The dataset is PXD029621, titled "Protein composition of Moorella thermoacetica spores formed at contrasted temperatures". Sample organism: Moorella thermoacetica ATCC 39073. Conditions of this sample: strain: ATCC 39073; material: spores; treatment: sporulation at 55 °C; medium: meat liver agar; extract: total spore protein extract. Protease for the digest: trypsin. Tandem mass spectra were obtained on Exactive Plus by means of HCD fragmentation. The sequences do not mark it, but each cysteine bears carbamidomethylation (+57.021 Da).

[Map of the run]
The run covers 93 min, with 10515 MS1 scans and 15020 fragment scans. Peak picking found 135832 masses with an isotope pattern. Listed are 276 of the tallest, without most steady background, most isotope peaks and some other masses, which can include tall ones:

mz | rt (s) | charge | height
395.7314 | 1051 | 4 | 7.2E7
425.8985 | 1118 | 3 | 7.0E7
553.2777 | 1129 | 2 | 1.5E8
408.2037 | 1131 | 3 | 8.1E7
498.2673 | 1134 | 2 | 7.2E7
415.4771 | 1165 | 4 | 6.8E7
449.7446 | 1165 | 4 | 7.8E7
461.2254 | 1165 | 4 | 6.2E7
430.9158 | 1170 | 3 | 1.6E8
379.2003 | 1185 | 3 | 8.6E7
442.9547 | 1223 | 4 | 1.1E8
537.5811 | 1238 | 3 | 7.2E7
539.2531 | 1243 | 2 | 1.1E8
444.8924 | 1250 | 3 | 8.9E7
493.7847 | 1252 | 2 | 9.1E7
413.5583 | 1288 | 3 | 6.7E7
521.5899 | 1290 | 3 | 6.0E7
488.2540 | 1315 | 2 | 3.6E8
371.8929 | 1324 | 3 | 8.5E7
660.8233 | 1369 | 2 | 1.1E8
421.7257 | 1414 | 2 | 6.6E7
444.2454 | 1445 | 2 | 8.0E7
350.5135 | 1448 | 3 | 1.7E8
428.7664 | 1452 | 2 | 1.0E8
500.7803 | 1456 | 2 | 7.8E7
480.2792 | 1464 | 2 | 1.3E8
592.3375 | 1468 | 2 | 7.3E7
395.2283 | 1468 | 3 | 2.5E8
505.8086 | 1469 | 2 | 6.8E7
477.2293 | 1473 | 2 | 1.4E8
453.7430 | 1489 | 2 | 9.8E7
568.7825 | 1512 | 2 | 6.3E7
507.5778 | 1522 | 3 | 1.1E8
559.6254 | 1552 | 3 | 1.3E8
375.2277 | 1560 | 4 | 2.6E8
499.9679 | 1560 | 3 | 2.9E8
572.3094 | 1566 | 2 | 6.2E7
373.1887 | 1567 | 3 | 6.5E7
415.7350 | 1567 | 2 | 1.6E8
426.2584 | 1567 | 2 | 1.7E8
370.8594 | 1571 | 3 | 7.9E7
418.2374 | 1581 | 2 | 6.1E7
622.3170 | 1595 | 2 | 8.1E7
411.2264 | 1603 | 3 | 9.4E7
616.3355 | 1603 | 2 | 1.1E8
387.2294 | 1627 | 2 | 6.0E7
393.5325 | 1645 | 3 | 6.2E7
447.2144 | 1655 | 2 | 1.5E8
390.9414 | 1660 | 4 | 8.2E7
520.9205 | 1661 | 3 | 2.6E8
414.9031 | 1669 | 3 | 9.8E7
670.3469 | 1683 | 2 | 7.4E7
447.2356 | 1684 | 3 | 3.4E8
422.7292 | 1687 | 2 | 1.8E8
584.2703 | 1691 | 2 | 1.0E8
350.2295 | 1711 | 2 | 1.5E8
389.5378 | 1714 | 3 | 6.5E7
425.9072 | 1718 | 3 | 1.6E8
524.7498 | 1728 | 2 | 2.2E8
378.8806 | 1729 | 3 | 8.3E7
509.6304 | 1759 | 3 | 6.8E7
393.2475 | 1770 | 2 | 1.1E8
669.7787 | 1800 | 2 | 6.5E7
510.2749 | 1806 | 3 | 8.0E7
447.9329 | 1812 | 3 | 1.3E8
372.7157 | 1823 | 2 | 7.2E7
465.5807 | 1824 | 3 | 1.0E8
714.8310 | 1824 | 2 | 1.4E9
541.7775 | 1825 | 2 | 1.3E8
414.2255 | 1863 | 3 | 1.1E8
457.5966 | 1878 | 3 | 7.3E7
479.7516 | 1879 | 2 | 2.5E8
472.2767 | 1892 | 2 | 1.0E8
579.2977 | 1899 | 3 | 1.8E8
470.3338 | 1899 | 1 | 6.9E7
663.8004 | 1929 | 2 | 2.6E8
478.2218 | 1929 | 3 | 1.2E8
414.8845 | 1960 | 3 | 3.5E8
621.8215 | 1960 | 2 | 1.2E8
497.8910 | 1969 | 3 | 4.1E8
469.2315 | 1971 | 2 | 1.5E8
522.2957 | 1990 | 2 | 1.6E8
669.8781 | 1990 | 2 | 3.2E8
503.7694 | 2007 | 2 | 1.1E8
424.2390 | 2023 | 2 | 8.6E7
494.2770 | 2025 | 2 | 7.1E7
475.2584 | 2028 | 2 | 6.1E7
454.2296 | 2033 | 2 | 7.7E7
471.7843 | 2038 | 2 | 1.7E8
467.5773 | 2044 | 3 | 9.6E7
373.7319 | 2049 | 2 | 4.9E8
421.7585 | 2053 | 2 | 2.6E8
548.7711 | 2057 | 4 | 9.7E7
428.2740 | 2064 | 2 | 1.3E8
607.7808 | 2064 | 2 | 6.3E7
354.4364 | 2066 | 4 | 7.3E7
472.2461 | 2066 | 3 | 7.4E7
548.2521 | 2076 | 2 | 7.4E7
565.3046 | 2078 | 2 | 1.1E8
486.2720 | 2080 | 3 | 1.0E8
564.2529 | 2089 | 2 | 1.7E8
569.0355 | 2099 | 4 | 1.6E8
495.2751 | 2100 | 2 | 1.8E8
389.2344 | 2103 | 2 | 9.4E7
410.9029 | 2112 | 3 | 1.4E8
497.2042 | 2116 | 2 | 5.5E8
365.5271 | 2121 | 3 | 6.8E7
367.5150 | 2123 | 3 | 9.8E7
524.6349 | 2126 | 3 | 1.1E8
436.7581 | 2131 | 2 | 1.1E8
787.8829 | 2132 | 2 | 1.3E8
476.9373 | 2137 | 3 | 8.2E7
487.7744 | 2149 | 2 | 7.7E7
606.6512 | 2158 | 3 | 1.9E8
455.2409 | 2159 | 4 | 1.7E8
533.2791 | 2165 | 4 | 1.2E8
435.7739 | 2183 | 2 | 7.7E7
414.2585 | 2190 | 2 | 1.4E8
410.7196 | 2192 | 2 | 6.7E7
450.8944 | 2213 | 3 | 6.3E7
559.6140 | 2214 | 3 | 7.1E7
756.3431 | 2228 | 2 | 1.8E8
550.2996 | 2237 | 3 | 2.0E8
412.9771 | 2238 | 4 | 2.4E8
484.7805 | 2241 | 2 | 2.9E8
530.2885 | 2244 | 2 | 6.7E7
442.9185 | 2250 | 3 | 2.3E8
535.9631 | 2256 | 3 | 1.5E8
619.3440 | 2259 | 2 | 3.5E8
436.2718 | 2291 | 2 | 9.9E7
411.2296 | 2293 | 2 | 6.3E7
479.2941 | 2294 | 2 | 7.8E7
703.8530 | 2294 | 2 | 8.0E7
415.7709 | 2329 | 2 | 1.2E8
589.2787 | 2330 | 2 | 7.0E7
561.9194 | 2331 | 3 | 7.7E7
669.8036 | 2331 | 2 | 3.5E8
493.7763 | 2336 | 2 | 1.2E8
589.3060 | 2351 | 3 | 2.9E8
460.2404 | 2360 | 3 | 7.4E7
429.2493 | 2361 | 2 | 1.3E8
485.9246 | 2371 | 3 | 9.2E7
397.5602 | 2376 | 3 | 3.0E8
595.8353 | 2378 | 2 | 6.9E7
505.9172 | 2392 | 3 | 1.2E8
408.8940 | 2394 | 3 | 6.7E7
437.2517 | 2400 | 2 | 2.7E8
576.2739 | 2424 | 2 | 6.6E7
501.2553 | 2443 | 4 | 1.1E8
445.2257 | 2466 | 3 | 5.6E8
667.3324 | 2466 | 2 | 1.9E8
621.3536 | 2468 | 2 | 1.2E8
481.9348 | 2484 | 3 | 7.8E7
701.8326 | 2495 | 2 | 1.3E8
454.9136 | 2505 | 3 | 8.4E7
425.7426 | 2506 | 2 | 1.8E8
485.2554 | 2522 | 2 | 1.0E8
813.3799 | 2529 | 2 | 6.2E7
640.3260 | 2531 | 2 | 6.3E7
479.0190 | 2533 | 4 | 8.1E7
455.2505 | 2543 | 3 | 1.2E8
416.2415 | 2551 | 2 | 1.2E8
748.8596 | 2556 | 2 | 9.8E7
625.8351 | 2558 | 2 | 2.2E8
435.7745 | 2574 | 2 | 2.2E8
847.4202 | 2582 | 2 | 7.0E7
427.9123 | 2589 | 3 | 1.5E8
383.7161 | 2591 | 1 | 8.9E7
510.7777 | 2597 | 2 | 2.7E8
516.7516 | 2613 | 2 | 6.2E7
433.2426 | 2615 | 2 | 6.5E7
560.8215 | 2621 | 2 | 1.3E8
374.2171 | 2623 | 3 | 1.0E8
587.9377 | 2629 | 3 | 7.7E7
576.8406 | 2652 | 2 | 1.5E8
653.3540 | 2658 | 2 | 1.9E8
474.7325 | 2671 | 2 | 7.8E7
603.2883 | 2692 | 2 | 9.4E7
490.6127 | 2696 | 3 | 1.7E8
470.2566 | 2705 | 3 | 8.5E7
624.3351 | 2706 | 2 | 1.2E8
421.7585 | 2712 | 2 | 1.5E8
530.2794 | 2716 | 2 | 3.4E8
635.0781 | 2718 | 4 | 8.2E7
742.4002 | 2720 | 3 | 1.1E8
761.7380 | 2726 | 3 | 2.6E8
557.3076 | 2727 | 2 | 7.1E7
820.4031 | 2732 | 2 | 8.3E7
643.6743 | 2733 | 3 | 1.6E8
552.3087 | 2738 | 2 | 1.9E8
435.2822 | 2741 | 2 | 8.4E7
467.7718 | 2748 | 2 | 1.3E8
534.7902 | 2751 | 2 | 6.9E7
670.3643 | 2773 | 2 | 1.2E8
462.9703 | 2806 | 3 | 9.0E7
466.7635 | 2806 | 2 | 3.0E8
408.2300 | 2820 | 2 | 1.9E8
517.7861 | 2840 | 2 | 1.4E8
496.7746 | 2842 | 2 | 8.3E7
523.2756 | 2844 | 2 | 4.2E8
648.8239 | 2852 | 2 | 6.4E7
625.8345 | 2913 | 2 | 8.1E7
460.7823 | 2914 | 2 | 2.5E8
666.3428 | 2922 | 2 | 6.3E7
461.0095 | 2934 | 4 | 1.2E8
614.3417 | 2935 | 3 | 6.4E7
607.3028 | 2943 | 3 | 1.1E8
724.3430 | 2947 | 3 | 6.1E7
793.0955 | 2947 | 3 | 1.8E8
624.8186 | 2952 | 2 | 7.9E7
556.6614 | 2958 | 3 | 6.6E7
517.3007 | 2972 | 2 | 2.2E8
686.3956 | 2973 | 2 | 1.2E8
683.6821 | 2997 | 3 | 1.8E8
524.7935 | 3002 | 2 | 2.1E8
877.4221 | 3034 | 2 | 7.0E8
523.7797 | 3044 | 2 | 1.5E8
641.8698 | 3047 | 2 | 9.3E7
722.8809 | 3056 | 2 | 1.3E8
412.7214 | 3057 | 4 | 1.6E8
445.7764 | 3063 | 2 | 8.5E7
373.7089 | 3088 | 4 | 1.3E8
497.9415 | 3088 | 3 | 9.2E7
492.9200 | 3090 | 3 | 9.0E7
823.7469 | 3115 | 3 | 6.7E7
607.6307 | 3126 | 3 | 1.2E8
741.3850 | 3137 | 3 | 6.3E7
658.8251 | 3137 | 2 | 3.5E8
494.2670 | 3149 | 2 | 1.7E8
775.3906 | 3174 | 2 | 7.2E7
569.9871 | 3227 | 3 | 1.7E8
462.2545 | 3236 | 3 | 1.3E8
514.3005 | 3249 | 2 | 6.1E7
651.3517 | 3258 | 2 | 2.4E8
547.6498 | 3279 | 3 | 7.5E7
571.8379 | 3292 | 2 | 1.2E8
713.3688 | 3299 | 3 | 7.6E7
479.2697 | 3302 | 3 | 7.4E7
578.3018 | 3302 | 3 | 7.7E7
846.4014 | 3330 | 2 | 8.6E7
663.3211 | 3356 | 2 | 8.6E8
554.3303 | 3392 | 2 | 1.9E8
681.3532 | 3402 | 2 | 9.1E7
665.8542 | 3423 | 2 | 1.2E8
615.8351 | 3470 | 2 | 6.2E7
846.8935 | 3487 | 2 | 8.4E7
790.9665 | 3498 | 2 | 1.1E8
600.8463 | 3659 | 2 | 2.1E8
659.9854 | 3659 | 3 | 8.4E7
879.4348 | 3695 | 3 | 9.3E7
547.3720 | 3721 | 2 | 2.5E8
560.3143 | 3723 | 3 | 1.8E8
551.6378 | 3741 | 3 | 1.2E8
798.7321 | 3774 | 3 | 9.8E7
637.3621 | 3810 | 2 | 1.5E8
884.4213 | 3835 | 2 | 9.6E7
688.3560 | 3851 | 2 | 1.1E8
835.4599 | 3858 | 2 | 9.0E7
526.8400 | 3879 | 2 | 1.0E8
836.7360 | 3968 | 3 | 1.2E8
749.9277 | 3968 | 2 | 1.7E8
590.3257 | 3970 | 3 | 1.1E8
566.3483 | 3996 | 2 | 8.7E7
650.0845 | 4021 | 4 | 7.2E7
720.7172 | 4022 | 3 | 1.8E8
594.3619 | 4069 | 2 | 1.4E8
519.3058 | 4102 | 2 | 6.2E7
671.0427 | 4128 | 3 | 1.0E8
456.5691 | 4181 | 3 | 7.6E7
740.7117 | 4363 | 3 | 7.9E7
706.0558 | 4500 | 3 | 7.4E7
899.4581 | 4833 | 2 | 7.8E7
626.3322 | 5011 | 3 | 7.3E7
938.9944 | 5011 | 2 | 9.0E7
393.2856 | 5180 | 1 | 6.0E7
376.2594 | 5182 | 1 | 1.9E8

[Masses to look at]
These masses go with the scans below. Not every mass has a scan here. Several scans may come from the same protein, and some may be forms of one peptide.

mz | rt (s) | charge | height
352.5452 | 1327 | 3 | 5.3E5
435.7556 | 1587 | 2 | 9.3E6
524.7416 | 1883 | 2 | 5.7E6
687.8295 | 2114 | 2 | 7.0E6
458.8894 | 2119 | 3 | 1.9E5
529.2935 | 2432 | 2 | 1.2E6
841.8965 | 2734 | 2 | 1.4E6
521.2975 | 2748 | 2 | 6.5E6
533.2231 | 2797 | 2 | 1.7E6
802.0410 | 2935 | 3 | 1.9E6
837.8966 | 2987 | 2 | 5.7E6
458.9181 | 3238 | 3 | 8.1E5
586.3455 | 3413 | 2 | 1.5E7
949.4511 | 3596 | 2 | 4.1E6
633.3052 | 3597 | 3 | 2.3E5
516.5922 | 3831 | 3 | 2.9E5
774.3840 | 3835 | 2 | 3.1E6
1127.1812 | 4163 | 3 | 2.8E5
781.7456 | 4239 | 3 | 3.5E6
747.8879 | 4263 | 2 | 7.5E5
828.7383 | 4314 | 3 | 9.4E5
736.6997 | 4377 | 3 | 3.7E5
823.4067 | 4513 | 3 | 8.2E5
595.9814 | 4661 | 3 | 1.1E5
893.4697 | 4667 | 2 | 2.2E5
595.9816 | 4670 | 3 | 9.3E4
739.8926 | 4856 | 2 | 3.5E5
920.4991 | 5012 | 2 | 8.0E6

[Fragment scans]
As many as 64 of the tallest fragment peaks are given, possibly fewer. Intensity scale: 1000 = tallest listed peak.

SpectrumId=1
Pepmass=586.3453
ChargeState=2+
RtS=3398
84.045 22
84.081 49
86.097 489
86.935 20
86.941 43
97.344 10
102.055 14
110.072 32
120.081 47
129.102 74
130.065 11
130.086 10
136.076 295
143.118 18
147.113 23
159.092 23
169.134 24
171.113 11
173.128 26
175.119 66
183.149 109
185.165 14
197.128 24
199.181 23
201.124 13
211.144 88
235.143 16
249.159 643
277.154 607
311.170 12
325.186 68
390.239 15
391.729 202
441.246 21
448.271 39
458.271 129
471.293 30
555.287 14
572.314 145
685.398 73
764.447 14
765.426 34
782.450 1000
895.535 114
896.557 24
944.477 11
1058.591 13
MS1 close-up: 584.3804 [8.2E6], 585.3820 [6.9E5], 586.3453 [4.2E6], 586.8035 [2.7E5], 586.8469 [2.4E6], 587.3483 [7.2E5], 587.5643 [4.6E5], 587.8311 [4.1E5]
Interpreted peaks:
mz,ion
175.119,y1 +R
458.271,y4 +PVS
572.314,y5 +N
685.398,y6 +L
782.450,y7 +P
391.729,y7++
895.535,y8 +I
448.271,y8++
1058.591,y9 +Y
277.154,b2 +LY
390.239,b3 +I
441.246,y4-NH3
555.287,y5-NH3
764.447,y7-H2O
765.426,y7-NH3
249.159,a2
169.134,int(PV-CO)
183.149,int(IP-CO)
197.128,int(PV)
211.144,int(IP)
311.170,int(NPV)
325.186,int(PLN)
86.097,L/I immonium
136.076,Y immonium
ID: LYIPLNPVSR (confident)
From: DUF4380 domain-containing protein (Moth_2023, Q2RGX0)

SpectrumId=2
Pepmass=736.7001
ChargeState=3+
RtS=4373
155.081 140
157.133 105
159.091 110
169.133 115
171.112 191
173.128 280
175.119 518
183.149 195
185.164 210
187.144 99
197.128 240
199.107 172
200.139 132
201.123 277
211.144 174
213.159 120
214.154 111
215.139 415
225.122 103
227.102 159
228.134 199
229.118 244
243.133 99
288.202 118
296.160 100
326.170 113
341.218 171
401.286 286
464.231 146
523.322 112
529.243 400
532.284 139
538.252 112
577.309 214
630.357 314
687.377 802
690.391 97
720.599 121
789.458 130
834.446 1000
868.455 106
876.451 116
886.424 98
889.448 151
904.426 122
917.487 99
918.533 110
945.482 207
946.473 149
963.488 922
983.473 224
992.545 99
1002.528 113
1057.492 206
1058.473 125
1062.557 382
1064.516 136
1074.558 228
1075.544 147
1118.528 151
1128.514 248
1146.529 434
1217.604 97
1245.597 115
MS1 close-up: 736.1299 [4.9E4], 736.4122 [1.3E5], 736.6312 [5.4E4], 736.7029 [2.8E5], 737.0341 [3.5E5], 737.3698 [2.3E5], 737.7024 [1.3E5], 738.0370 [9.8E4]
Interpreted peaks:
mz,ion
175.119,y1 +R
288.202,y2 +I
401.286,y3 +L
630.357,y5 +ND
687.377,y6 +G
834.446,y7 +F
963.488,y8 +E
1062.557,y9 +V
983.473,y17++
243.133,b2 +EI
904.426,b7
538.252,b9++ +NG
1146.529,b10 +A
1245.597,b11 +V
945.482,y8-H2O
225.122,b2-H2O
886.424,b7-H2O
1057.492,b9-H2O
1058.473,b9-NH3
529.243,b9-H2O++
1128.514,b10-H2O
215.139,a2
1118.528,a10
1217.604,a11
171.112,int(AV)
201.123,int(ID-CO)
228.134,int(GAV)
229.118,int(ID)
532.284,int(IDFR)
159.091,W immonium
ID: EIDFRGWNGAVEFGNDLIR (confident)
From: DUF4380 domain-containing protein (Moth_2023, Q2RGX0)

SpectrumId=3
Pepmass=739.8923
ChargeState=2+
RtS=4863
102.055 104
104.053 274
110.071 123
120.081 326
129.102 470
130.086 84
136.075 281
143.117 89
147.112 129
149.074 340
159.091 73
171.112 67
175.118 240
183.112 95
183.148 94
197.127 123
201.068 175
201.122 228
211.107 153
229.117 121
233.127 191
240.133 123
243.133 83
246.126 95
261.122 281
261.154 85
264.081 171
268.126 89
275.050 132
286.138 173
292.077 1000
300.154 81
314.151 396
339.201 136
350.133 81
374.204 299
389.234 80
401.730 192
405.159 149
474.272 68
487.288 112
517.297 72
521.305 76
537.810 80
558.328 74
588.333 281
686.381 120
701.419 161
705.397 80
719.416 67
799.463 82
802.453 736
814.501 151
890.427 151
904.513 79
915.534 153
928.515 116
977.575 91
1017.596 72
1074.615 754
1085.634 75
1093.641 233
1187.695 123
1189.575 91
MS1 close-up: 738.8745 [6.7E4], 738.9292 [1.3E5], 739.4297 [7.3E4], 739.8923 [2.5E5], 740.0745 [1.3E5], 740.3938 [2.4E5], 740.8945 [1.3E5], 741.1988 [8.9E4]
Interpreted peaks:
mz,ion
147.112,y1 +K
389.234,y3 +LE
517.297,y4 +Q
588.333,y5 +A
701.419,y6 +I
814.501,y7 +L
1074.615,y9 +PY
537.810,y9++
1187.695,y10 +L
292.077,b2 +MC
405.159,b3 +L
129.102,y1-H2O
130.086,y1-NH3
264.081,a2
374.204,int(LPY)
487.288,int(LPYL)
558.328,int(PYLIA)
686.381,int(PYLIAQ)
102.055,E immonium
104.053,M immonium
136.075,Y immonium
ID: MCLPYLIAQLEK (confident)
From: Transcriptional regulatory protein ZraR (zraR_1, A0A1J5K1C1, Neomoorella thermoacetica)

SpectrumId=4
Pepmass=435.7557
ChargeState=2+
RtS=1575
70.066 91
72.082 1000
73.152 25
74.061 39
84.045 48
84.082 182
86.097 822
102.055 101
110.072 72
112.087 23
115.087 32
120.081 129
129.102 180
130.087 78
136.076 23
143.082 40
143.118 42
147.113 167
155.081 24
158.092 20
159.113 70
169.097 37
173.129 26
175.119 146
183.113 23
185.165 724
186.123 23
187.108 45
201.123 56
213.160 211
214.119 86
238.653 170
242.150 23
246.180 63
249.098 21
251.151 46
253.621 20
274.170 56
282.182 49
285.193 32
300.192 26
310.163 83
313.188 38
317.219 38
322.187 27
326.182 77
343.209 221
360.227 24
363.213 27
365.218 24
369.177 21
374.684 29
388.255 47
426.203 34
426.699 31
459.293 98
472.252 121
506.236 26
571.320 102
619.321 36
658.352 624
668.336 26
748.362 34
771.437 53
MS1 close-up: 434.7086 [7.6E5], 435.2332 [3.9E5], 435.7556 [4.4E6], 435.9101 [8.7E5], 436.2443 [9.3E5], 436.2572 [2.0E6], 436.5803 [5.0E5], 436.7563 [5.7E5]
Interpreted peaks:
mz,ion
175.119,y1 +R
343.209,y3 +PA
472.252,y4 +E
571.320,y5 +V
658.352,y6 +S
771.437,y7 +L
213.160,b2 +VL
300.192,b3 +S
158.092,y1-NH3
326.182,y3-NH3
282.182,b3-H2O
185.165,a2
159.113,int(SV-CO)
169.097,int(PA)
173.129,int(LS-CO)
183.113,int(LS-H2O)
187.108,int(SV)
201.123,int(LS)
70.066,P immonium
72.082,V immonium
84.045,E-H2O immonium
86.097,L/I immonium
102.055,E immonium
112.087,R-NH3 immonium
ID: VLSVEPAR (confident)
From: Large ribosomal subunit protein uL24 (rplX, Q2RFQ8)

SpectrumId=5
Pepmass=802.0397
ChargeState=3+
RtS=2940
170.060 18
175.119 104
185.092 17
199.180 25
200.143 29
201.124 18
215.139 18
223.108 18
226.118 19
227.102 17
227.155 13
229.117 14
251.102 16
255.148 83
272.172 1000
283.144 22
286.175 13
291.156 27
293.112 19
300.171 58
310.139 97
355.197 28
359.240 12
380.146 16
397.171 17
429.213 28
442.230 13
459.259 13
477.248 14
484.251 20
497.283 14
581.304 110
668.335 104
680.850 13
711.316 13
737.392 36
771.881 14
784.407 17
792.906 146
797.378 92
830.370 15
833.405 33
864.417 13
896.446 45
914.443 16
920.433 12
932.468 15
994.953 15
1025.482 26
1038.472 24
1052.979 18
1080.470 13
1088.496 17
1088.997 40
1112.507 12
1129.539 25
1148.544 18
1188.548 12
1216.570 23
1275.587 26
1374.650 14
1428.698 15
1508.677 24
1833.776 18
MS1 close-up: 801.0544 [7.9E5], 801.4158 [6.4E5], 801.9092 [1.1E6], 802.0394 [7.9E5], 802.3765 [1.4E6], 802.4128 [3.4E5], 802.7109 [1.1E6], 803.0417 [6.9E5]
Interpreted peaks:
mz,ion
175.119,y1 +R
272.172,y2 +P
484.251,y4 +PD
581.304,y5 +P
291.156,y5++
668.335,y6 +S
797.378,y7 +E
896.446,y8 +V
1025.482,y9 +E
1188.548,y10 +Y
1275.587,y11 +S
1374.650,y12 +V
1052.979,y18++
300.171,b2 +WL
429.213,b3 +E
1129.539,b9
1216.570,b10 +S
1508.677,b12 +YE
255.148,y2-NH3
1112.507,b9-NH3
185.092,int(SP)
201.124,int(EV-CO)
223.108,int(SY-CO)
227.102,int(PE)
229.117,int(EV)
251.102,int(SY)
293.112,int(YE)
310.139,int(PPD)
355.197,int(PEK)
380.146,int(SYE)
397.171,int(SPPD)
442.230,int(SPEK)
ID: WLECSPEKVSYEVESPPDPR (confident)
From: DUF4380 domain-containing protein (Moth_2023, Q2RGX0)

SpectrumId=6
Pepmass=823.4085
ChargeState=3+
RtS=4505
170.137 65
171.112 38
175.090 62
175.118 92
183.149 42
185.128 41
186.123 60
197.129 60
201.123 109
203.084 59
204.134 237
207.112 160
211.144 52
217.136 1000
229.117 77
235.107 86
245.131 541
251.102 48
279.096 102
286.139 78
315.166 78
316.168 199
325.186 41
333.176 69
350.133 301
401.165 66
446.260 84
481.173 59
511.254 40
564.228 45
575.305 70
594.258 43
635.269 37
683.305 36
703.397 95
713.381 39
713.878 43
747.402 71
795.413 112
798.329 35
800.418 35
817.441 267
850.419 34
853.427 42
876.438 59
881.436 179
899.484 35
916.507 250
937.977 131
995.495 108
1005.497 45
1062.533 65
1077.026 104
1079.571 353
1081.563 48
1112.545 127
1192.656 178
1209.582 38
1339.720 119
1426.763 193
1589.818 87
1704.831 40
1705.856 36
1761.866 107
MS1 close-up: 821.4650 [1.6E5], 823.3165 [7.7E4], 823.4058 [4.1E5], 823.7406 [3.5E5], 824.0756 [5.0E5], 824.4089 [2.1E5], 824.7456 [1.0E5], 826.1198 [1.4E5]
Interpreted peaks:
mz,ion
204.134,y2 +GK
333.176,y3 +E
446.260,y4 +L
575.305,y5 +E
703.397,y6 +K
817.441,y7 +N
916.507,y8 +V
1079.571,y9 +Y
1192.656,y10 +L
1339.720,y11 +F
1426.763,y12 +S
713.878,y12++
1589.818,y13 +Y
795.413,y13++
1704.831,y14 +D
1761.866,y15 +G
881.436,y15++
937.977,y16++ +L
995.495,y17++ +D
1077.026,y18++ +Y
1112.545,y19++ +A
245.131,b2 +IM
316.168,b3 +A
594.258,b5 +YD
186.123,y2-H2O
315.166,y3-H2O
800.418,y7-NH3
899.484,y8-NH3
217.136,a2
171.112,int(LG)
175.090,int(MA-CO)
201.123,int(DL-CO)
203.084,int(MA)
207.112,int(AY-CO)
229.117,int(DL)
235.107,int(AY)
251.102,int(YS)
279.096,int(YD)
286.139,int(DLG)
350.133,int(AYD)
401.165,int(DLGD)
481.173,int(MAYD)
511.254,int(YSFL)
ID: IMAYDLGDYSFLYVNKELEGK (confident)
From: DUF4380 domain-containing protein (Moth_2023, Q2RGX0)

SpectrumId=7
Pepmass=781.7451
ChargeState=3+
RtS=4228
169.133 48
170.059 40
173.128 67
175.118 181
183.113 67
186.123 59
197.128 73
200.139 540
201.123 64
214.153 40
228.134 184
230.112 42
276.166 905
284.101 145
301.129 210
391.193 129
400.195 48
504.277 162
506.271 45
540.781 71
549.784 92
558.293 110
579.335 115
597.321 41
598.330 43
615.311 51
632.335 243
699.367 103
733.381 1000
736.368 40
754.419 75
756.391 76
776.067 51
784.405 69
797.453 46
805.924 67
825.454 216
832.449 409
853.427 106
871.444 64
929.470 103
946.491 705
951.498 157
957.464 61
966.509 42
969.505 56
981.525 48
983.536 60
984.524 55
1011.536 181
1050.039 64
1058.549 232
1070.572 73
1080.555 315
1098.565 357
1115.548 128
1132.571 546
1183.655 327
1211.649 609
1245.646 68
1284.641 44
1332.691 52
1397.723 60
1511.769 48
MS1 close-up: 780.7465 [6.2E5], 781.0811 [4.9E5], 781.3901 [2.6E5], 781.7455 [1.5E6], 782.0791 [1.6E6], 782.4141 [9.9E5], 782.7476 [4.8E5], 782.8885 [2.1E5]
Interpreted peaks:
mz,ion
175.118,y1 +R
276.166,y2 +T
391.193,y3 +D
504.277,y4 +L
632.335,y5 +Q
733.381,y6 +T
832.449,y7 +V
946.491,y8 +N
1132.571,y9 +W
1245.646,y10 +I
1332.691,y11 +S
1058.549,y18++
228.134,b2 +NI
558.293,b5 +SSR
754.419,b7 +PV
825.454,b8 +A
1011.536,b9 +W
506.271,b9++
1098.565,b10 +S
549.784,b10++
1211.649,b11 +I
1397.723,b12 +W
699.367,b12++
1511.769,b13 +N
756.391,b13++
805.924,b14++ +V
615.311,y5-NH3
929.470,y8-NH3
1115.548,y9-NH3
1050.039,y18-NH3++
1080.555,b10-H2O
540.781,b10-H2O++
597.321,b11-H2O++
200.139,a2
983.536,a9
1070.572,a10
1183.655,a11
776.067,precursor-NH3+++
169.133,int(PV-CO)
173.128,int(IS-CO)
183.113,int(IS-H2O)
197.128,int(PV)
201.123,int(IS)
230.112,int(TQ)
301.129,int(WN)
400.195,int(WNV)
ID: NISSRPVAWSIWNVTQLDTR (confident)
From: DUF4380 domain-containing protein (Moth_2023, Q2RGX0)

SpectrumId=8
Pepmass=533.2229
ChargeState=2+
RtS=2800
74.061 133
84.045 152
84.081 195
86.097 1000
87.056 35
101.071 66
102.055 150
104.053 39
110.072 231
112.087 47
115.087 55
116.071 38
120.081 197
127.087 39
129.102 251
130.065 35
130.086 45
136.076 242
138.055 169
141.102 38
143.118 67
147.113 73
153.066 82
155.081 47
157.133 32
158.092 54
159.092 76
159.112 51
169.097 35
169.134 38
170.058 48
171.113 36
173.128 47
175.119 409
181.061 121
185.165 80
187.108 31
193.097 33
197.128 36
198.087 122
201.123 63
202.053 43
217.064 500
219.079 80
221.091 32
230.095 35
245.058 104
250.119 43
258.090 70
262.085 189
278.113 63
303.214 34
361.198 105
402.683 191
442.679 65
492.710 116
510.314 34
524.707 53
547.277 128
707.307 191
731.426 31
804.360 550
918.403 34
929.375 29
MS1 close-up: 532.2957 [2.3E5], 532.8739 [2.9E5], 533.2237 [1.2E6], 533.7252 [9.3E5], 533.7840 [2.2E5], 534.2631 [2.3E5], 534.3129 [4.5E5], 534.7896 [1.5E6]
Interpreted peaks:
mz,ion
175.119,y1 +R
361.198,y2 +W
547.277,y3 +W
707.307,y4 +C
804.360,y5 +P
402.683,y5++
918.403,y6 +N
262.085,b2 +M(+15.99)N
158.092,y1-NH3
198.087,b2-CH4SO
245.058,b2-NH3
524.707,precursor-NH3++
87.056,N immonium
104.053,M immonium
112.087,R-NH3 immonium
159.092,W immonium
ID: M(+15.99)NPCWWR (confident)
From: DUF4380 domain-containing protein (Moth_2023, Q2RGX0)

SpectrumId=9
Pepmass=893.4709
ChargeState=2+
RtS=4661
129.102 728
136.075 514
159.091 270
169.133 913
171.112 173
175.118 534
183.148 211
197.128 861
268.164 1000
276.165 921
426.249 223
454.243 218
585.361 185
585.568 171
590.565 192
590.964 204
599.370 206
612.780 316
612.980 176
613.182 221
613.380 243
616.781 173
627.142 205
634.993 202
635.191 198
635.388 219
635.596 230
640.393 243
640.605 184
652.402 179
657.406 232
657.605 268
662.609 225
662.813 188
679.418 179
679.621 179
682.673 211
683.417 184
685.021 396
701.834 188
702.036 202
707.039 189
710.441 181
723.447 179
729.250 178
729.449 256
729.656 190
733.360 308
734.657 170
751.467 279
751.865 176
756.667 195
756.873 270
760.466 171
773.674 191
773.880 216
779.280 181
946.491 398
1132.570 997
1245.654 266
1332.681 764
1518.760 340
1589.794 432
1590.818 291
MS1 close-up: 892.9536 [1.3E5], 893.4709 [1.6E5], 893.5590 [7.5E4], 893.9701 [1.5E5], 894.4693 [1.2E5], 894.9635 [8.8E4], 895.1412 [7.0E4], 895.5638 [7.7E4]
Relative to scan 7, this peptide measures about 557.29 Da lighter. Shared peaks include scan 7's y1, y2, y8, y9, y10 and y11. Moved by the same mass: that scan's b7 to 197.128 (b2 here), b8 to 268.164 (b3 here), b9 to 454.243 (b4 here).
Interpreted peaks:
mz,ion
175.118,y1 +R
276.165,y2 +T
946.491,y8
1132.570,y9 +W
1245.654,y10 +I
1332.681,y11 +S
1518.760,y12 +W
1589.794,y13 +A
197.128,b2 +PV
268.164,b3 +A
454.243,b4 +W
169.133,a2
426.249,a4
171.112,int(VA)
159.091,W immonium
ID: PVAWSIWNVTQLDTR (confident)
From: DUF4380 domain-containing protein (Moth_2023, Q2RGX0)

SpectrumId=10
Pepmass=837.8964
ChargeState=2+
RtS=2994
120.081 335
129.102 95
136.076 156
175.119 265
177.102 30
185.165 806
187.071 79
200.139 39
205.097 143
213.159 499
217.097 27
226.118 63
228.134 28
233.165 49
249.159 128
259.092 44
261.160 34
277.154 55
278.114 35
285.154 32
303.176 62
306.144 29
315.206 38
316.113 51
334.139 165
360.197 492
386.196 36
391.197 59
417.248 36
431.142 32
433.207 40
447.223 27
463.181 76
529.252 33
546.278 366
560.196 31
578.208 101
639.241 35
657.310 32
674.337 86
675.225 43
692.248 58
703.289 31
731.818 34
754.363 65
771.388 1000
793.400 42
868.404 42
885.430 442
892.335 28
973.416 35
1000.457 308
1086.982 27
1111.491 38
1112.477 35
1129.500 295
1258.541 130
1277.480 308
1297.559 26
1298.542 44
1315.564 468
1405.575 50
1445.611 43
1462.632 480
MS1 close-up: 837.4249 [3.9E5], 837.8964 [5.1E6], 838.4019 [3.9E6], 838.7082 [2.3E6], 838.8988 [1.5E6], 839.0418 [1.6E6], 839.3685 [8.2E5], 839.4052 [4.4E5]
Interpreted peaks:
mz,ion
175.119,y1 +R
303.176,y2 +Q
360.197,y3 +G
546.278,y4 +W
674.337,y5 +Q
771.388,y6 +P
885.430,y7 +N
1000.457,y8 +D
1258.541,y10 +EE
1315.564,y11 +G
1462.632,y12 +F
731.818,y12++
213.159,b2 +VI
417.248,b4 +FG
529.252,y4-NH3
657.310,y5-NH3
754.363,y6-NH3
868.404,y7-NH3
1298.542,y11-NH3
1445.611,y12-NH3
1112.477,b10-NH3
185.165,a2
177.102,int(FG-CO)
187.071,int(GE)
205.097,int(FG)
226.118,int(PQ)
233.165,int(IF-CO)
259.092,int(EE)
261.160,int(IF)
316.113,int(GEE)
334.139,int(FGE)
431.142,int(GEED)
447.223,int(IFGE)
463.181,int(FGEE)
120.081,F immonium
ID: VIFGEEDNPQWGQR (confident)
From: DUF4380 domain-containing protein (Moth_2023, Q2RGX0)

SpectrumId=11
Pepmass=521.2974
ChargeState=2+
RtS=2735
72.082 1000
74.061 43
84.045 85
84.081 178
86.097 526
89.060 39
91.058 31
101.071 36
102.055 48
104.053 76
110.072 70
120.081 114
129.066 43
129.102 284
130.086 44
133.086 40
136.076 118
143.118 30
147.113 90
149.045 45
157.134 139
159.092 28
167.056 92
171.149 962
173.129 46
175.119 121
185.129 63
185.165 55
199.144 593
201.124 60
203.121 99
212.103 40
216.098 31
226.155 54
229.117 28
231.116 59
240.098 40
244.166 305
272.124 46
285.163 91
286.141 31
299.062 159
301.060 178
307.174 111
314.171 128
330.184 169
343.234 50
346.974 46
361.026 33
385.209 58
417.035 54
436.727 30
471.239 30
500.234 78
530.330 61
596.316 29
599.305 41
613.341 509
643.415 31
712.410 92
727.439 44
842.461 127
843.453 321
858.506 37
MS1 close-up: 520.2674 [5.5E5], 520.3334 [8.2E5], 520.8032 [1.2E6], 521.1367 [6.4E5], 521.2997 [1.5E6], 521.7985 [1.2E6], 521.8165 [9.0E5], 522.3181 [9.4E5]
Interpreted peaks:
mz,ion
175.119,y1 +R
613.341,y6
307.174,y6++
712.410,y7 +V
843.453,y8 +M
199.144,b2 +VV
330.184,b3 +M
596.316,y6-NH3
171.149,a2
203.121,int(VM-CO)
212.103,int(PN)
231.116,int(VM)
72.082,V immonium
86.097,L/I immonium
104.053,M immonium
ID: VVMVPNLGGR (probable)
From: DUF4380 domain-containing protein (Moth_2023, Q2RGX0)

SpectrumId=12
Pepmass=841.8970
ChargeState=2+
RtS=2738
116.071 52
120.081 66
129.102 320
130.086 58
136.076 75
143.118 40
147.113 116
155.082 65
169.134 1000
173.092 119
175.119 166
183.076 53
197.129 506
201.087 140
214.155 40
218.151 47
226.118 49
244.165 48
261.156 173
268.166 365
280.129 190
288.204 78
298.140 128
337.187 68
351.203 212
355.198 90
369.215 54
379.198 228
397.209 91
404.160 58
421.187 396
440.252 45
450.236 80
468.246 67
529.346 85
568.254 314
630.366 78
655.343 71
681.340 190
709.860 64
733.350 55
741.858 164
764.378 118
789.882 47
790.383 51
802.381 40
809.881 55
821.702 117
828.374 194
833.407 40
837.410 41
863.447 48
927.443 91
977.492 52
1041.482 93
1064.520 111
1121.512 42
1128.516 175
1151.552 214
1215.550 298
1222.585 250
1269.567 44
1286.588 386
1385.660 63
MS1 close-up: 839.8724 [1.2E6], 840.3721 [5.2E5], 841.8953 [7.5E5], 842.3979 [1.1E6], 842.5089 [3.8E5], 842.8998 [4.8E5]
Interpreted peaks:
mz,ion
147.113,y1 +K
261.156,y2 +N
421.187,y3 +C
568.254,y4 +F
681.340,y5 +L
828.374,y6 +M(+15.99)
927.443,y7 +V
1041.482,y8 +N
1128.516,y9 +S
1215.550,y10 +S
1286.588,y11 +A
1385.660,y12 +V
741.858,y13++ +P
201.087,b2 +EA
298.140,b3 +P
397.209,b4 +V
468.246,b5 +A
129.102,y1-H2O
130.086,y1-NH3
404.160,y3-NH3
764.378,y6-CH4SO
863.447,y7-CH4SO
977.492,y8-CH4SO
1064.520,y9-CH4SO
1151.552,y10-CH4SO
1222.585,y11-CH4SO
1269.567,y11-NH3
709.860,y13-CH4SO++
733.350,y13-NH3++
183.076,b2-H2O
280.129,b3-H2O
379.198,b4-H2O
450.236,b5-H2O
837.410,b9-H2O
173.092,a2
369.215,a4
440.252,a5
169.134,int(PV-CO)
197.129,int(PV)
268.166,int(APV)
355.198,int(PVAS)
120.081,F immonium
ID: EAPVASSNVM(+15.99)LFCNK (confident)
From: Large ribosomal subunit protein uL24 (rplX, Q2RFQ8)

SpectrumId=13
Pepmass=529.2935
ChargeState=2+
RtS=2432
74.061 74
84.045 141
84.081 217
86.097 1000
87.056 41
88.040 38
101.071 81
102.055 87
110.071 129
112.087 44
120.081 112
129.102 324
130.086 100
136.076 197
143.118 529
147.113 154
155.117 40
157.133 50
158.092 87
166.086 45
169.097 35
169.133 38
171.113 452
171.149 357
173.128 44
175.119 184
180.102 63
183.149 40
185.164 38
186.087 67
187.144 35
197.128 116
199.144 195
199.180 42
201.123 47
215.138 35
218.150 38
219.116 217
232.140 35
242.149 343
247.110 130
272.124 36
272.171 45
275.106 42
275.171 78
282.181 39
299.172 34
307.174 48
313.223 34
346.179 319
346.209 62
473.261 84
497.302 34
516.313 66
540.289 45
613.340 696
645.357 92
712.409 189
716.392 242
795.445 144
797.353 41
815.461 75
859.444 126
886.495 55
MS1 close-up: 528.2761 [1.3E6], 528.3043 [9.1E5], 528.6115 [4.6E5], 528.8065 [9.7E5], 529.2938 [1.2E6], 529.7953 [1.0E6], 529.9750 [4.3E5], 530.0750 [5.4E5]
Against scan 11, the neutral mass is about 15.99 Da heavier. Recurring here: scan 11's b2, y1, y6, y6++ and y7. Moved by the same mass: scan 11's b3 to 346.179, y8 to 859.444.
Interpreted peaks:
mz,ion
175.119,y1 +R
232.140,y2 +G
613.340,y6
307.174,y6++
712.409,y7 +V
859.444,y8 +M(+15.99)
199.144,b2 +VV
346.179,b3 +M(+15.99)
158.092,y1-NH3
795.445,y8-CH4SO
282.181,b3-CH4SO
171.149,a2
86.097,L/I immonium
87.056,N immonium
112.087,R-NH3 immonium
ID: VVM(+15.99)VPNLGGR (confident)
From: DUF4380 domain-containing protein (Moth_2023, Q2RGX0)
Further peaks fit a co-eluting peptide: GLAVAEAVAGAK [z=2] - y1 147.113, b2 171.113, y2 218.150, b3 242.149, y3 275.171, y4 346.209, y6 516.313, y7 645.357, y8 716.392, y9 815.461, y10 886.495

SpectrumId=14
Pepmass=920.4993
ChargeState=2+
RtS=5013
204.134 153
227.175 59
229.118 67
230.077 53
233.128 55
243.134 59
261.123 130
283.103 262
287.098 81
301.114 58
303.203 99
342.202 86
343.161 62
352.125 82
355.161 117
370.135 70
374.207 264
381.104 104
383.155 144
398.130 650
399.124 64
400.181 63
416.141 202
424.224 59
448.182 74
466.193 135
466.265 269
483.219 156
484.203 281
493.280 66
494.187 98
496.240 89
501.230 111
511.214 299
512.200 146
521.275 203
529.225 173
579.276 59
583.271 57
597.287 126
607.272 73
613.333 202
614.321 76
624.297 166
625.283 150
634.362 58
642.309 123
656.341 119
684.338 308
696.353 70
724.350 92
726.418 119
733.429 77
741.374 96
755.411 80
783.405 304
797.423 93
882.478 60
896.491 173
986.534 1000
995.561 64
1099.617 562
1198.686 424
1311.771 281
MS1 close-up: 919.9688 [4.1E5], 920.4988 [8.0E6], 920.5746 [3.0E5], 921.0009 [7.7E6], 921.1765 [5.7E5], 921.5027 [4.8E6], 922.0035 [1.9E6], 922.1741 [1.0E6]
Interpreted peaks:
mz,ion
204.134,y2 +GK
303.203,y3 +V
466.265,y4 +Y
613.333,y5 +F
726.418,y6 +L
986.534,y8 +PY
1099.617,y9 +I
1198.686,y10 +V
1311.771,y11 +L
301.114,b3 +EGN
416.141,b4 +D
529.225,b5 +L
642.309,b6 +L
741.374,b7 +V
283.103,b3-H2O
398.130,b4-H2O
511.214,b5-H2O
512.200,b5-NH3
624.297,b6-H2O
625.283,b6-NH3
724.350,b7-NH3
501.230,a5
227.175,int(LL)
229.118,int(DL)
230.077,int(ND)
233.128,int(PY-CO)
261.123,int(PY)
287.098,int(GND)
342.202,int(DLL)
343.161,int(NDL)
374.207,int(IPY)
400.181,int(GNDL)
424.224,int(YLF)
521.275,int(PYLF)
684.338,int(PYLFY)
783.405,int(PYLFYV)
ID: EGNDLLVIPYLFYVGK (confident)
From: DUF4380 domain-containing protein (Moth_2023, Q2RGX0)

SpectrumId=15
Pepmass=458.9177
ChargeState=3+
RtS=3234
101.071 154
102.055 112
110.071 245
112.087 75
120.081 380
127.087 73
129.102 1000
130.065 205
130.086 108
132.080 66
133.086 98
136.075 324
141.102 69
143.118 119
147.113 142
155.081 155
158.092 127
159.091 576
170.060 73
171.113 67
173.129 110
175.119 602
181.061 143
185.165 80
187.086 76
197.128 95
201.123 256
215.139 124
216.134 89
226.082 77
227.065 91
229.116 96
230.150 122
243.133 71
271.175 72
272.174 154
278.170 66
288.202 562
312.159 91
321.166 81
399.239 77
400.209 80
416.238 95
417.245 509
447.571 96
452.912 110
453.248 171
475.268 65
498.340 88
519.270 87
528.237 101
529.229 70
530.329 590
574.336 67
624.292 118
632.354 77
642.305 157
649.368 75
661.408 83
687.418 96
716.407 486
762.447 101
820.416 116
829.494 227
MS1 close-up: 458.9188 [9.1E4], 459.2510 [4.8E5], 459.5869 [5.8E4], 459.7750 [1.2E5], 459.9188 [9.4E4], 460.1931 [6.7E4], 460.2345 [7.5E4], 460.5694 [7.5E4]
Interpreted peaks:
mz,ion
175.119,y1 +R
288.202,y2 +L
417.245,y3 +E
530.329,y4 +L
716.407,y5 +W
829.494,y6 +L
158.092,y1-NH3
271.175,y2-NH3
399.239,y3-H2O
226.082,b2-H2O
227.065,b2-NH3
528.237,b5-H2O
529.229,b5-NH3
642.305,b6-NH3
321.166,b6-H2O++
101.071,a1
452.912,precursor-H2O+++
215.139,int(LE-CO)
216.134,int(SK)
243.133,int(LE)
102.055,E immonium
112.087,R-NH3 immonium
159.091,W immonium
453.248,precursor-H2O+++ iso1
ID: QDSSKLWLELR (confident)
From: DUF4380 domain-containing protein (Moth_2023, Q2RGX0)

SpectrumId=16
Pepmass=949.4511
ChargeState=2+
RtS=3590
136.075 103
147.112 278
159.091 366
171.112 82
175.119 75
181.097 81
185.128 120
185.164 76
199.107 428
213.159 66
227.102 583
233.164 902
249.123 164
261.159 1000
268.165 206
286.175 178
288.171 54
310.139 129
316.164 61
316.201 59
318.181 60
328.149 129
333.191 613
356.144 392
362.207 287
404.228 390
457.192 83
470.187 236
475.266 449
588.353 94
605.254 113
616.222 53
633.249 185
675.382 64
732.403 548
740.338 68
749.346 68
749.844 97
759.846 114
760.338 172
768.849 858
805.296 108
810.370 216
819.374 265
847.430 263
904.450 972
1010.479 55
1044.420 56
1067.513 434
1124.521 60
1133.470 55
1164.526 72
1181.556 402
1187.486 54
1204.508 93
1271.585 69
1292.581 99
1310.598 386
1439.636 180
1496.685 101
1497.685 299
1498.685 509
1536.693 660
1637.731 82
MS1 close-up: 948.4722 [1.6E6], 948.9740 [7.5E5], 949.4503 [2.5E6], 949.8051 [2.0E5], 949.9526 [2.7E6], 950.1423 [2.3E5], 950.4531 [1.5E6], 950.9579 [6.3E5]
Interpreted peaks:
mz,ion
147.112,y1 +K
333.191,y2 +W
404.228,y3 +A
475.266,y4 +A
588.353,y5 +I
675.382,y6 +S
732.403,y7 +G
847.430,y8 +D
904.450,y9 +G
1067.513,y10 +Y
1181.556,y11 +N
1310.598,y12 +E
1439.636,y13 +E
1536.693,y14 +P
768.849,y14++
1637.731,y15 +T
819.374,y15++
261.159,b2 +LF
362.207,b3 +T
316.164,y2-NH3
1164.526,y11-NH3
1292.581,y12-H2O
759.846,y14-H2O++
760.338,y14-NH3++
810.370,y15-H2O++
233.164,a2
171.112,int(TP-CO)
181.097,int(TP-H2O)
185.128,int(IA)
199.107,int(TP)
227.102,int(PE)
249.123,int(FT)
310.139,int(TPE-H2O)
328.149,int(TPE)
356.144,int(PEE)
457.192,int(TPEE)
470.187,int(PEEN)
633.249,int(PEENY)
136.075,Y immonium
159.091,W immonium
ID: LFTPEENYGDGSIAAWK (confident)
From: DUF4380 domain-containing protein (Moth_2023, Q2RGX0)

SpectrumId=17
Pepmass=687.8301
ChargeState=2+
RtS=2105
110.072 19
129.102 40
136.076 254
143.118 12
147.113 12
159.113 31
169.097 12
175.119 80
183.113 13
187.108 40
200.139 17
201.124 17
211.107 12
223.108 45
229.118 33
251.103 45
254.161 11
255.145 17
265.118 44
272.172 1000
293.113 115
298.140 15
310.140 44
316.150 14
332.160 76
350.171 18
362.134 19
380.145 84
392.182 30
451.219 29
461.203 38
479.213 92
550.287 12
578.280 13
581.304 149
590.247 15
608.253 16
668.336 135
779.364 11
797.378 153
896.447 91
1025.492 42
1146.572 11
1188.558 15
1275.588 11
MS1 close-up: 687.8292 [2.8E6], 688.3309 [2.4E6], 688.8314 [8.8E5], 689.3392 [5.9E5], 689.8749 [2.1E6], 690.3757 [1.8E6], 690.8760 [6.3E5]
Compared with scan 5, this peptide measures about 1029.45 Da lighter. Shared peaks include scan 5's y2, y5, y6, y7, y8, y9, y10 and y11. Shifted by that mass: that scan's b12 to 479.213 (b4 here).
Interpreted peaks:
mz,ion
175.119,y1 +R
272.172,y2 +P
581.304,y5 +PPD
668.336,y6 +S
797.378,y7 +E
896.447,y8 +V
1025.492,y9 +E
1188.558,y10 +Y
1275.588,y11 +S
187.108,b2 +VS
350.171,b3 +Y
479.213,b4 +E
578.280,b5 +V
254.161,y2-H2O
255.145,y2-NH3
779.364,y7-H2O
169.097,b2-H2O
332.160,b3-H2O
461.203,b4-H2O
159.113,a2
451.219,a4
550.287,a5
201.124,int(EV-CO)
211.107,int(EV-H2O)
223.108,int(SY-CO)
229.118,int(EV)
251.103,int(SY)
265.118,int(YE-CO)
293.113,int(YE)
298.140,int(VES-H2O)
310.140,int(PPD)
316.150,int(VES)
362.134,int(SYE-H2O)
380.145,int(SYE)
392.182,int(YEV)
136.076,Y immonium
ID: VSYEVESPPDPR (confident)
From: DUF4380 domain-containing protein (Moth_2023, Q2RGX0)

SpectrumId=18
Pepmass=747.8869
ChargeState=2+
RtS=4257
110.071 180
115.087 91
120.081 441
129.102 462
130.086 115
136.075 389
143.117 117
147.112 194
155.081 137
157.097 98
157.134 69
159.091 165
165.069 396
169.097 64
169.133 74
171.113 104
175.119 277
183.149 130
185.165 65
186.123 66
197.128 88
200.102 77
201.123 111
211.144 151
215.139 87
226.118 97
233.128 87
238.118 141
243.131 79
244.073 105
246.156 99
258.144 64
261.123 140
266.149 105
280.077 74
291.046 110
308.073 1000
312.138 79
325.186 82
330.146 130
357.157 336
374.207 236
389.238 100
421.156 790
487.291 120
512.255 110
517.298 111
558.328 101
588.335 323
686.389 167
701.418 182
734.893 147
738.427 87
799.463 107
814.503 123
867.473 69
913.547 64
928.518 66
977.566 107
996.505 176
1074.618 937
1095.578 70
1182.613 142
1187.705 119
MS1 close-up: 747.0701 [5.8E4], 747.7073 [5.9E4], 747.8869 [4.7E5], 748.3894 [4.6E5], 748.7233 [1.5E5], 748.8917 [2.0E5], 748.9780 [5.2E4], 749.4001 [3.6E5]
Against scan 3, this peptide measures about 15.99 Da heavier. Recurring here: that scan's y1, y3, y4, y5, y6, y7, y9 and y10. Moved by the same mass: scan 3's b2 to 308.073, b3 to 421.156.
Interpreted peaks:
mz,ion
147.112,y1 +K
389.238,y3 +LE
517.298,y4 +Q
588.335,y5 +A
701.418,y6 +I
814.503,y7 +L
977.566,y8 +Y
1074.618,y9 +P
1187.705,y10 +L
308.073,b2 +M(+15.99)C
421.156,b3 +L
129.102,y1-H2O
130.086,y1-NH3
258.144,y2-H2O
244.073,b2-CH4SO
357.157,b3-CH4SO
280.077,a2
183.149,int(LP-CO)
200.102,int(AQ)
211.144,int(LP)
215.139,int(LE-CO)
233.128,int(PY-CO)
243.131,int(LE)
261.123,int(PY)
374.207,int(LPY)
487.291,int(LPYL)
558.328,int(PYLIA)
686.389,int(PYLIAQ)
136.075,Y immonium
ID: M(+15.99)CLPYLIAQLEK (confident)
From: Transcriptional regulatory protein ZraR (zraR_1, A0A1J5K1C1, Neomoorella thermoacetica)

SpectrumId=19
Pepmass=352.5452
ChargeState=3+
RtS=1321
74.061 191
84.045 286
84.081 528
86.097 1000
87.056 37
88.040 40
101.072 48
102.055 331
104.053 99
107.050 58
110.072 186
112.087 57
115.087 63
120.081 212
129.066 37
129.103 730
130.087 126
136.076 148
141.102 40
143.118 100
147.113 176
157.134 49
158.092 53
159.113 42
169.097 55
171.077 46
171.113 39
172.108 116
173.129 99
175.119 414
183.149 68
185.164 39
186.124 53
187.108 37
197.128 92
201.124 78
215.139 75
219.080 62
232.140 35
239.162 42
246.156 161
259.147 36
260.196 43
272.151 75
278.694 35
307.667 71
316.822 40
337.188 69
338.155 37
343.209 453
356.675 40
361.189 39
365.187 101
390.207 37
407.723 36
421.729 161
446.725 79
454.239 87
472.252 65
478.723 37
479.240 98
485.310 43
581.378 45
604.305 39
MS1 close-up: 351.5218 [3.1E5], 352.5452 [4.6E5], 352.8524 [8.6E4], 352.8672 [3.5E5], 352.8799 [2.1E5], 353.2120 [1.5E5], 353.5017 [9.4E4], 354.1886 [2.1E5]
Relative to scan 4, this peptide measures about 185.12 Da heavier. The peaks in common include scan 4's y1, y3 and y4. Shifted by that mass: scan 4's b3 to 485.310 (b5 here).
Interpreted peaks:
mz,ion
175.119,y1 +R
246.156,y2 +A
343.209,y3 +P
172.108,y3++
472.252,y4 +E
186.124,b2 +GK
485.310,b5 +VLS
158.092,y1-NH3
454.239,y4-H2O
169.097,b2-NH3
84.045,E-H2O immonium
84.081,K-NH3 immonium
86.097,L/I immonium
102.055,E immonium
112.087,R-NH3 immonium
ID: GKVLSVEPAR (confident)
From: Large ribosomal subunit protein uL24 (rplX, Q2RFQ8)

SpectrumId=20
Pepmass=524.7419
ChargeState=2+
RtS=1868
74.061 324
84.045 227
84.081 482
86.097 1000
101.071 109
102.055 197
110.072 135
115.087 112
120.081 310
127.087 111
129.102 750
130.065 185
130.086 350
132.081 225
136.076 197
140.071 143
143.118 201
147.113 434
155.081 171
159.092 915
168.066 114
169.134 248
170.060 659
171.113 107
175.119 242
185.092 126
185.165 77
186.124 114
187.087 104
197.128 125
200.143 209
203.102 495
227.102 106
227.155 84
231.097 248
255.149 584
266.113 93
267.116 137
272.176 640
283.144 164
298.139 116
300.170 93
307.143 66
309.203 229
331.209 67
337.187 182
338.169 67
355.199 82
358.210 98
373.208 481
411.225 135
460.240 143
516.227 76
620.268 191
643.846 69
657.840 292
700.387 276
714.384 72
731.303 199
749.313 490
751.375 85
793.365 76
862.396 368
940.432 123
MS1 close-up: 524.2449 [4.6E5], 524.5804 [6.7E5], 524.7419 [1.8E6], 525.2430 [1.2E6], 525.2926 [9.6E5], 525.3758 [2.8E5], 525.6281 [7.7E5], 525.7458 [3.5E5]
Interpreted peaks:
mz,ion
147.113,y1 +K
373.208,y3 +PE
460.240,y4 +S
620.268,y5 +C
749.313,y6 +E
862.396,y7 +L
300.170,b2 +WL
129.102,y1-H2O
130.086,y1-NH3
355.199,y3-H2O
731.303,y6-H2O
272.176,a2
516.227,precursor-NH3++
84.045,E-H2O immonium
84.081,K-NH3 immonium
86.097,L/I immonium
102.055,E immonium
159.092,W immonium
ID: WLECSPEK (confident)
From: DUF4380 domain-containing protein (Moth_2023, Q2RGX0)

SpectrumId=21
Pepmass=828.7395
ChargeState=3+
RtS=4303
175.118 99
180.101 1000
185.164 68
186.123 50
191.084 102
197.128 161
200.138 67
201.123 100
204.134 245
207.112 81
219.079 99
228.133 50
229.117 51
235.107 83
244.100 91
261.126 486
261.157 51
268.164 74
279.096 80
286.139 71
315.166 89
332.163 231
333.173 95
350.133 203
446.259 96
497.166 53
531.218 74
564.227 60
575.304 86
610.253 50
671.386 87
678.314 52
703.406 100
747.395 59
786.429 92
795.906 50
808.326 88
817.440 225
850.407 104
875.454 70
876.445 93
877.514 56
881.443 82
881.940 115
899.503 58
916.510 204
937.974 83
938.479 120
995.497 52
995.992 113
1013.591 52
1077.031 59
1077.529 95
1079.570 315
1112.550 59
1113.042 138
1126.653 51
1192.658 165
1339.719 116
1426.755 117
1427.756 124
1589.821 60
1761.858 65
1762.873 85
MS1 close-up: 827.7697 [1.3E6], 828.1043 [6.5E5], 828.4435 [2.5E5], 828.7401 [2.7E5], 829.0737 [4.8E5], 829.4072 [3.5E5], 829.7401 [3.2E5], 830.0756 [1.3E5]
Against scan 6, this peptide measures about 15.99 Da heavier. Recurring here: scan 6's y12, y13, y15, y15++, y16++, y17++, y18++ and y19++. Moved by the same mass: that scan's b2 to 261.126, b3 to 332.163, b5 to 610.253.
Interpreted peaks:
mz,ion
204.134,y2 +GK
333.173,y3 +E
446.259,y4 +L
575.304,y5 +E
703.406,y6 +K
817.440,y7 +N
916.510,y8 +V
1079.570,y9 +Y
1192.658,y10 +L
1339.719,y11 +F
1426.755,y12 +S
1589.821,y13 +Y
1761.858,y15 +GD
881.443,y15++
937.974,y16++ +L
995.497,y17++ +D
1077.031,y18++ +Y
1112.550,y19++ +A
261.126,b2 +IM(+15.99)
332.163,b3 +A
610.253,b5 +YD
186.123,y2-H2O
315.166,y3-H2O
197.128,b2-CH4SO
268.164,b3-CH4SO
191.084,int(M(+15.99)A-CO)
201.123,int(DL-CO)
207.112,int(AY-CO)
219.079,int(M(+15.99)A)
229.117,int(DL)
235.107,int(AY)
261.157,int(FL)
279.096,int(YD)
286.139,int(DLG)
350.133,int(AYD)
497.166,int(M(+15.99)AYD)
881.940,y15++ iso1
938.479,y16++ iso1
995.992,y17++ iso1
1077.529,y18++ iso1
1113.042,y19++ iso1
1427.756,y12 iso1
1762.873,y15 iso1
ID: IM(+15.99)AYDLGDYSFLYVNKELEGK (confident)
From: DUF4380 domain-containing protein (Moth_2023, Q2RGX0)

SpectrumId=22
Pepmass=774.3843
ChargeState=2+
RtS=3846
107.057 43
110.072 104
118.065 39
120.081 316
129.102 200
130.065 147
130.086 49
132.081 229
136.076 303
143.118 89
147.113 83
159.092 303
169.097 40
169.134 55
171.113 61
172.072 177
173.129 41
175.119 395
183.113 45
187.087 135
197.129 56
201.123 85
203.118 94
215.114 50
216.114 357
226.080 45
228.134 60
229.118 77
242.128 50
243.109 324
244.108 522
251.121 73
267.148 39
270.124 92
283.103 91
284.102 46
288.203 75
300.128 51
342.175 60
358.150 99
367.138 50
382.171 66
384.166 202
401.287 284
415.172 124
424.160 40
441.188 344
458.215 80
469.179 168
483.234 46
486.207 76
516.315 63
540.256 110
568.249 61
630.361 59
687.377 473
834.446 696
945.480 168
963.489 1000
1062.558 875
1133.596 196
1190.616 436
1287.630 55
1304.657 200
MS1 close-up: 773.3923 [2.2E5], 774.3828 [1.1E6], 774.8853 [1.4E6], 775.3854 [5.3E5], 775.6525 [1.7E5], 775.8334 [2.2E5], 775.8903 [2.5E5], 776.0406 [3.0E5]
Compared with scan 2, the neutral mass is about 660.32 Da lighter. Shared peaks include scan 2's y1, y2, y3, y5, y6, y7, y8 and y9. Shifted by that mass: scan 2's b7 to 244.108 (b2 here), b10 to 486.207 (b5 here).
Interpreted peaks:
mz,ion
175.119,y1 +R
288.203,y2 +I
401.287,y3 +L
516.315,y4 +D
630.361,y5 +N
687.377,y6 +G
834.446,y7 +F
963.489,y8 +E
1062.558,y9 +V
1133.596,y10 +A
1190.616,y11 +G
1304.657,y12 +N
244.108,b2 +GW
358.150,b3 +N
415.172,b4 +G
486.207,b5 +A
945.480,y8-H2O
1287.630,y12-NH3
469.179,b5-NH3
568.249,b6-NH3
216.114,a2
458.215,a5
143.118,int(AV-CO)
171.113,int(AV)
172.072,int(NG)
201.123,int(VE-CO)
228.134,int(GAV)
229.118,int(VE)
243.109,int(NGA)
342.175,int(NGAV)
120.081,F immonium
159.092,W immonium
ID: GWNGAVEFGNDLIR (confident)
From: DUF4380 domain-containing protein (Moth_2023, Q2RGX0)

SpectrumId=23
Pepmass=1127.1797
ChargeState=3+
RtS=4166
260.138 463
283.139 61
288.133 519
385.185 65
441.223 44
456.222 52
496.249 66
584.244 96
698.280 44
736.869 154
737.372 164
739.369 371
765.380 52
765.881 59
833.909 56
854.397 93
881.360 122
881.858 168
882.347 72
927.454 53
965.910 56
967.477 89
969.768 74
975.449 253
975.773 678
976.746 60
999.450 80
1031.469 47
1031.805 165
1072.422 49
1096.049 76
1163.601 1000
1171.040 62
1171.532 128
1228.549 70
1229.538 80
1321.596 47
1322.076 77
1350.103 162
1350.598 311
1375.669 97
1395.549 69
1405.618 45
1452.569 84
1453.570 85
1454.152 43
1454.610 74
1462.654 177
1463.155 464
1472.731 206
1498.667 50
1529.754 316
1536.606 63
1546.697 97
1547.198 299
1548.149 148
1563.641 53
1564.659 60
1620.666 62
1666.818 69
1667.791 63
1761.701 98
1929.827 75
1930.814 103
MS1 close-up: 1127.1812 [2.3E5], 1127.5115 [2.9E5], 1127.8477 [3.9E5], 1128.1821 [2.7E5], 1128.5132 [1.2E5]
Interpreted peaks:
mz,ion
496.249,y4
739.369,y7 +SGV
854.397,y8 +D
967.477,y9 +L
1163.601,y11 +PV
1375.669,y13 +PD
1472.731,y14 +P
736.869,y14++
1529.754,y15 +G
765.380,y15++
1666.818,y16 +H
833.909,y16++
1171.040,y21++
1228.549,y22++ +D
1321.596,y23++ +W
1350.103,y24++ +G
1462.654,y26++ +PQ
1546.697,y28++ +PA
1031.469,y28+++
288.133,b2 +TW
385.185,b3 +P
456.222,b4 +A
1405.618,y25-NH3++
1454.152,y26-NH3++
260.138,a2
283.139,int(PQG)
584.244,int(PQGWD)
737.372,y14++ iso1
765.881,y15++ iso1
1031.805,y28+++ iso1
1171.532,y21++ iso1
1350.598,y24++ iso1
1463.155,y26++ iso1
1547.198,y28++ iso1
ID: TWPAPQGWDTEEEWHGPPDPVLDSGVYTGR (confident)
From: DUF4380 domain-containing protein (Moth_2023, Q2RGX0)

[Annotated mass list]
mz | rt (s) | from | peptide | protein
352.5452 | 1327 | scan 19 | GKVLSVEPAR | rplX
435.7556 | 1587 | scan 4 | VLSVEPAR | rplX
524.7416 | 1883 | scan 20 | WLECSPEK | DUF4380 domain-containing protein (Q2RGX0)
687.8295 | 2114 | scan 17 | VSYEVESPPDPR | DUF4380 domain-containing protein (Q2RGX0)
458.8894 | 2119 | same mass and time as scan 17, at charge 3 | VSYEVESPPDPR | DUF4380 domain-containing protein (Q2RGX0)
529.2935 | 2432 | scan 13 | VVM(+15.99)VPNLGGR | DUF4380 domain-containing protein (Q2RGX0)
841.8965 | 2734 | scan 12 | EAPVASSNVM(+15.99)LFCNK | rplX
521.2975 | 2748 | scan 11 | VVMVPNLGGR | DUF4380 domain-containing protein (Q2RGX0)
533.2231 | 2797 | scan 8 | M(+15.99)NPCWWR | DUF4380 domain-containing protein (Q2RGX0)
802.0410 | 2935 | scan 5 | WLECSPEKVSYEVESPPDPR | DUF4380 domain-containing protein (Q2RGX0)
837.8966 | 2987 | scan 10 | VIFGEEDNPQWGQR | DUF4380 domain-containing protein (Q2RGX0)
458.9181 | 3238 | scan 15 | QDSSKLWLELR | DUF4380 domain-containing protein (Q2RGX0)
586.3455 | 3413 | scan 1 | LYIPLNPVSR | DUF4380 domain-containing protein (Q2RGX0)
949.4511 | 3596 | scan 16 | LFTPEENYGDGSIAAWK | DUF4380 domain-containing protein (Q2RGX0)
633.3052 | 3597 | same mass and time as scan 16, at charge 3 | LFTPEENYGDGSIAAWK | DUF4380 domain-containing protein (Q2RGX0)
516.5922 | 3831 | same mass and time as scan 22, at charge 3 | GWNGAVEFGNDLIR | DUF4380 domain-containing protein (Q2RGX0)
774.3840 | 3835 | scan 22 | GWNGAVEFGNDLIR | DUF4380 domain-containing protein (Q2RGX0)
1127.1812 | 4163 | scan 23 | TWPAPQGWDTEEEWHGPPDPVLDSGVYTGR | DUF4380 domain-containing protein (Q2RGX0)
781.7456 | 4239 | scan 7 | NISSRPVAWSIWNVTQLDTR | DUF4380 domain-containing protein (Q2RGX0)
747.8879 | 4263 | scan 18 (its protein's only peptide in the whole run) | M(+15.99)CLPYLIAQLEK | Transcriptional regulatory protein ZraR (A0A1J5K1C1) (rests on one peptide)
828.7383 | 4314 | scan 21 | IM(+15.99)AYDLGDYSFLYVNKELEGK | DUF4380 domain-containing protein (Q2RGX0)
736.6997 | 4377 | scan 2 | EIDFRGWNGAVEFGNDLIR | DUF4380 domain-containing protein (Q2RGX0)
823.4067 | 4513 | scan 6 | IMAYDLGDYSFLYVNKELEGK | DUF4380 domain-containing protein (Q2RGX0)
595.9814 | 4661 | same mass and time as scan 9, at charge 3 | PVAWSIWNVTQLDTR | DUF4380 domain-containing protein (Q2RGX0)
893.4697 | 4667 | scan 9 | PVAWSIWNVTQLDTR | DUF4380 domain-containing protein (Q2RGX0)
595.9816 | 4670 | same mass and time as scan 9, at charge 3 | PVAWSIWNVTQLDTR | DUF4380 domain-containing protein (Q2RGX0)
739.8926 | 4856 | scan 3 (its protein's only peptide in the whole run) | MCLPYLIAQLEK | Transcriptional regulatory protein ZraR (A0A1J5K1C1) (rests on one peptide)
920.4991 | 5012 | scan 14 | EGNDLLVIPYLFYVGK | DUF4380 domain-containing protein (Q2RGX0)

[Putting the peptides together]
- Scans 1, 2, 5, 6, 7, 8, 9, 10, 11, 13, 14, 15, 16, 17, 20, 21, 22 and 23: 16 peptides of DUF4380 domain-containing protein (Moth_2023, Q2RGX0). These scans cover residues 1-74, 81-130, 143-153, 156-175, 188-197 and 204-233 of its 430 residues.
- Scans 4, 12 and 19: 3 peptides of Large ribosomal subunit protein uL24 (rplX, Q2RFQ8). These scans cover residues 26-35 and 65-79 of its 108 residues.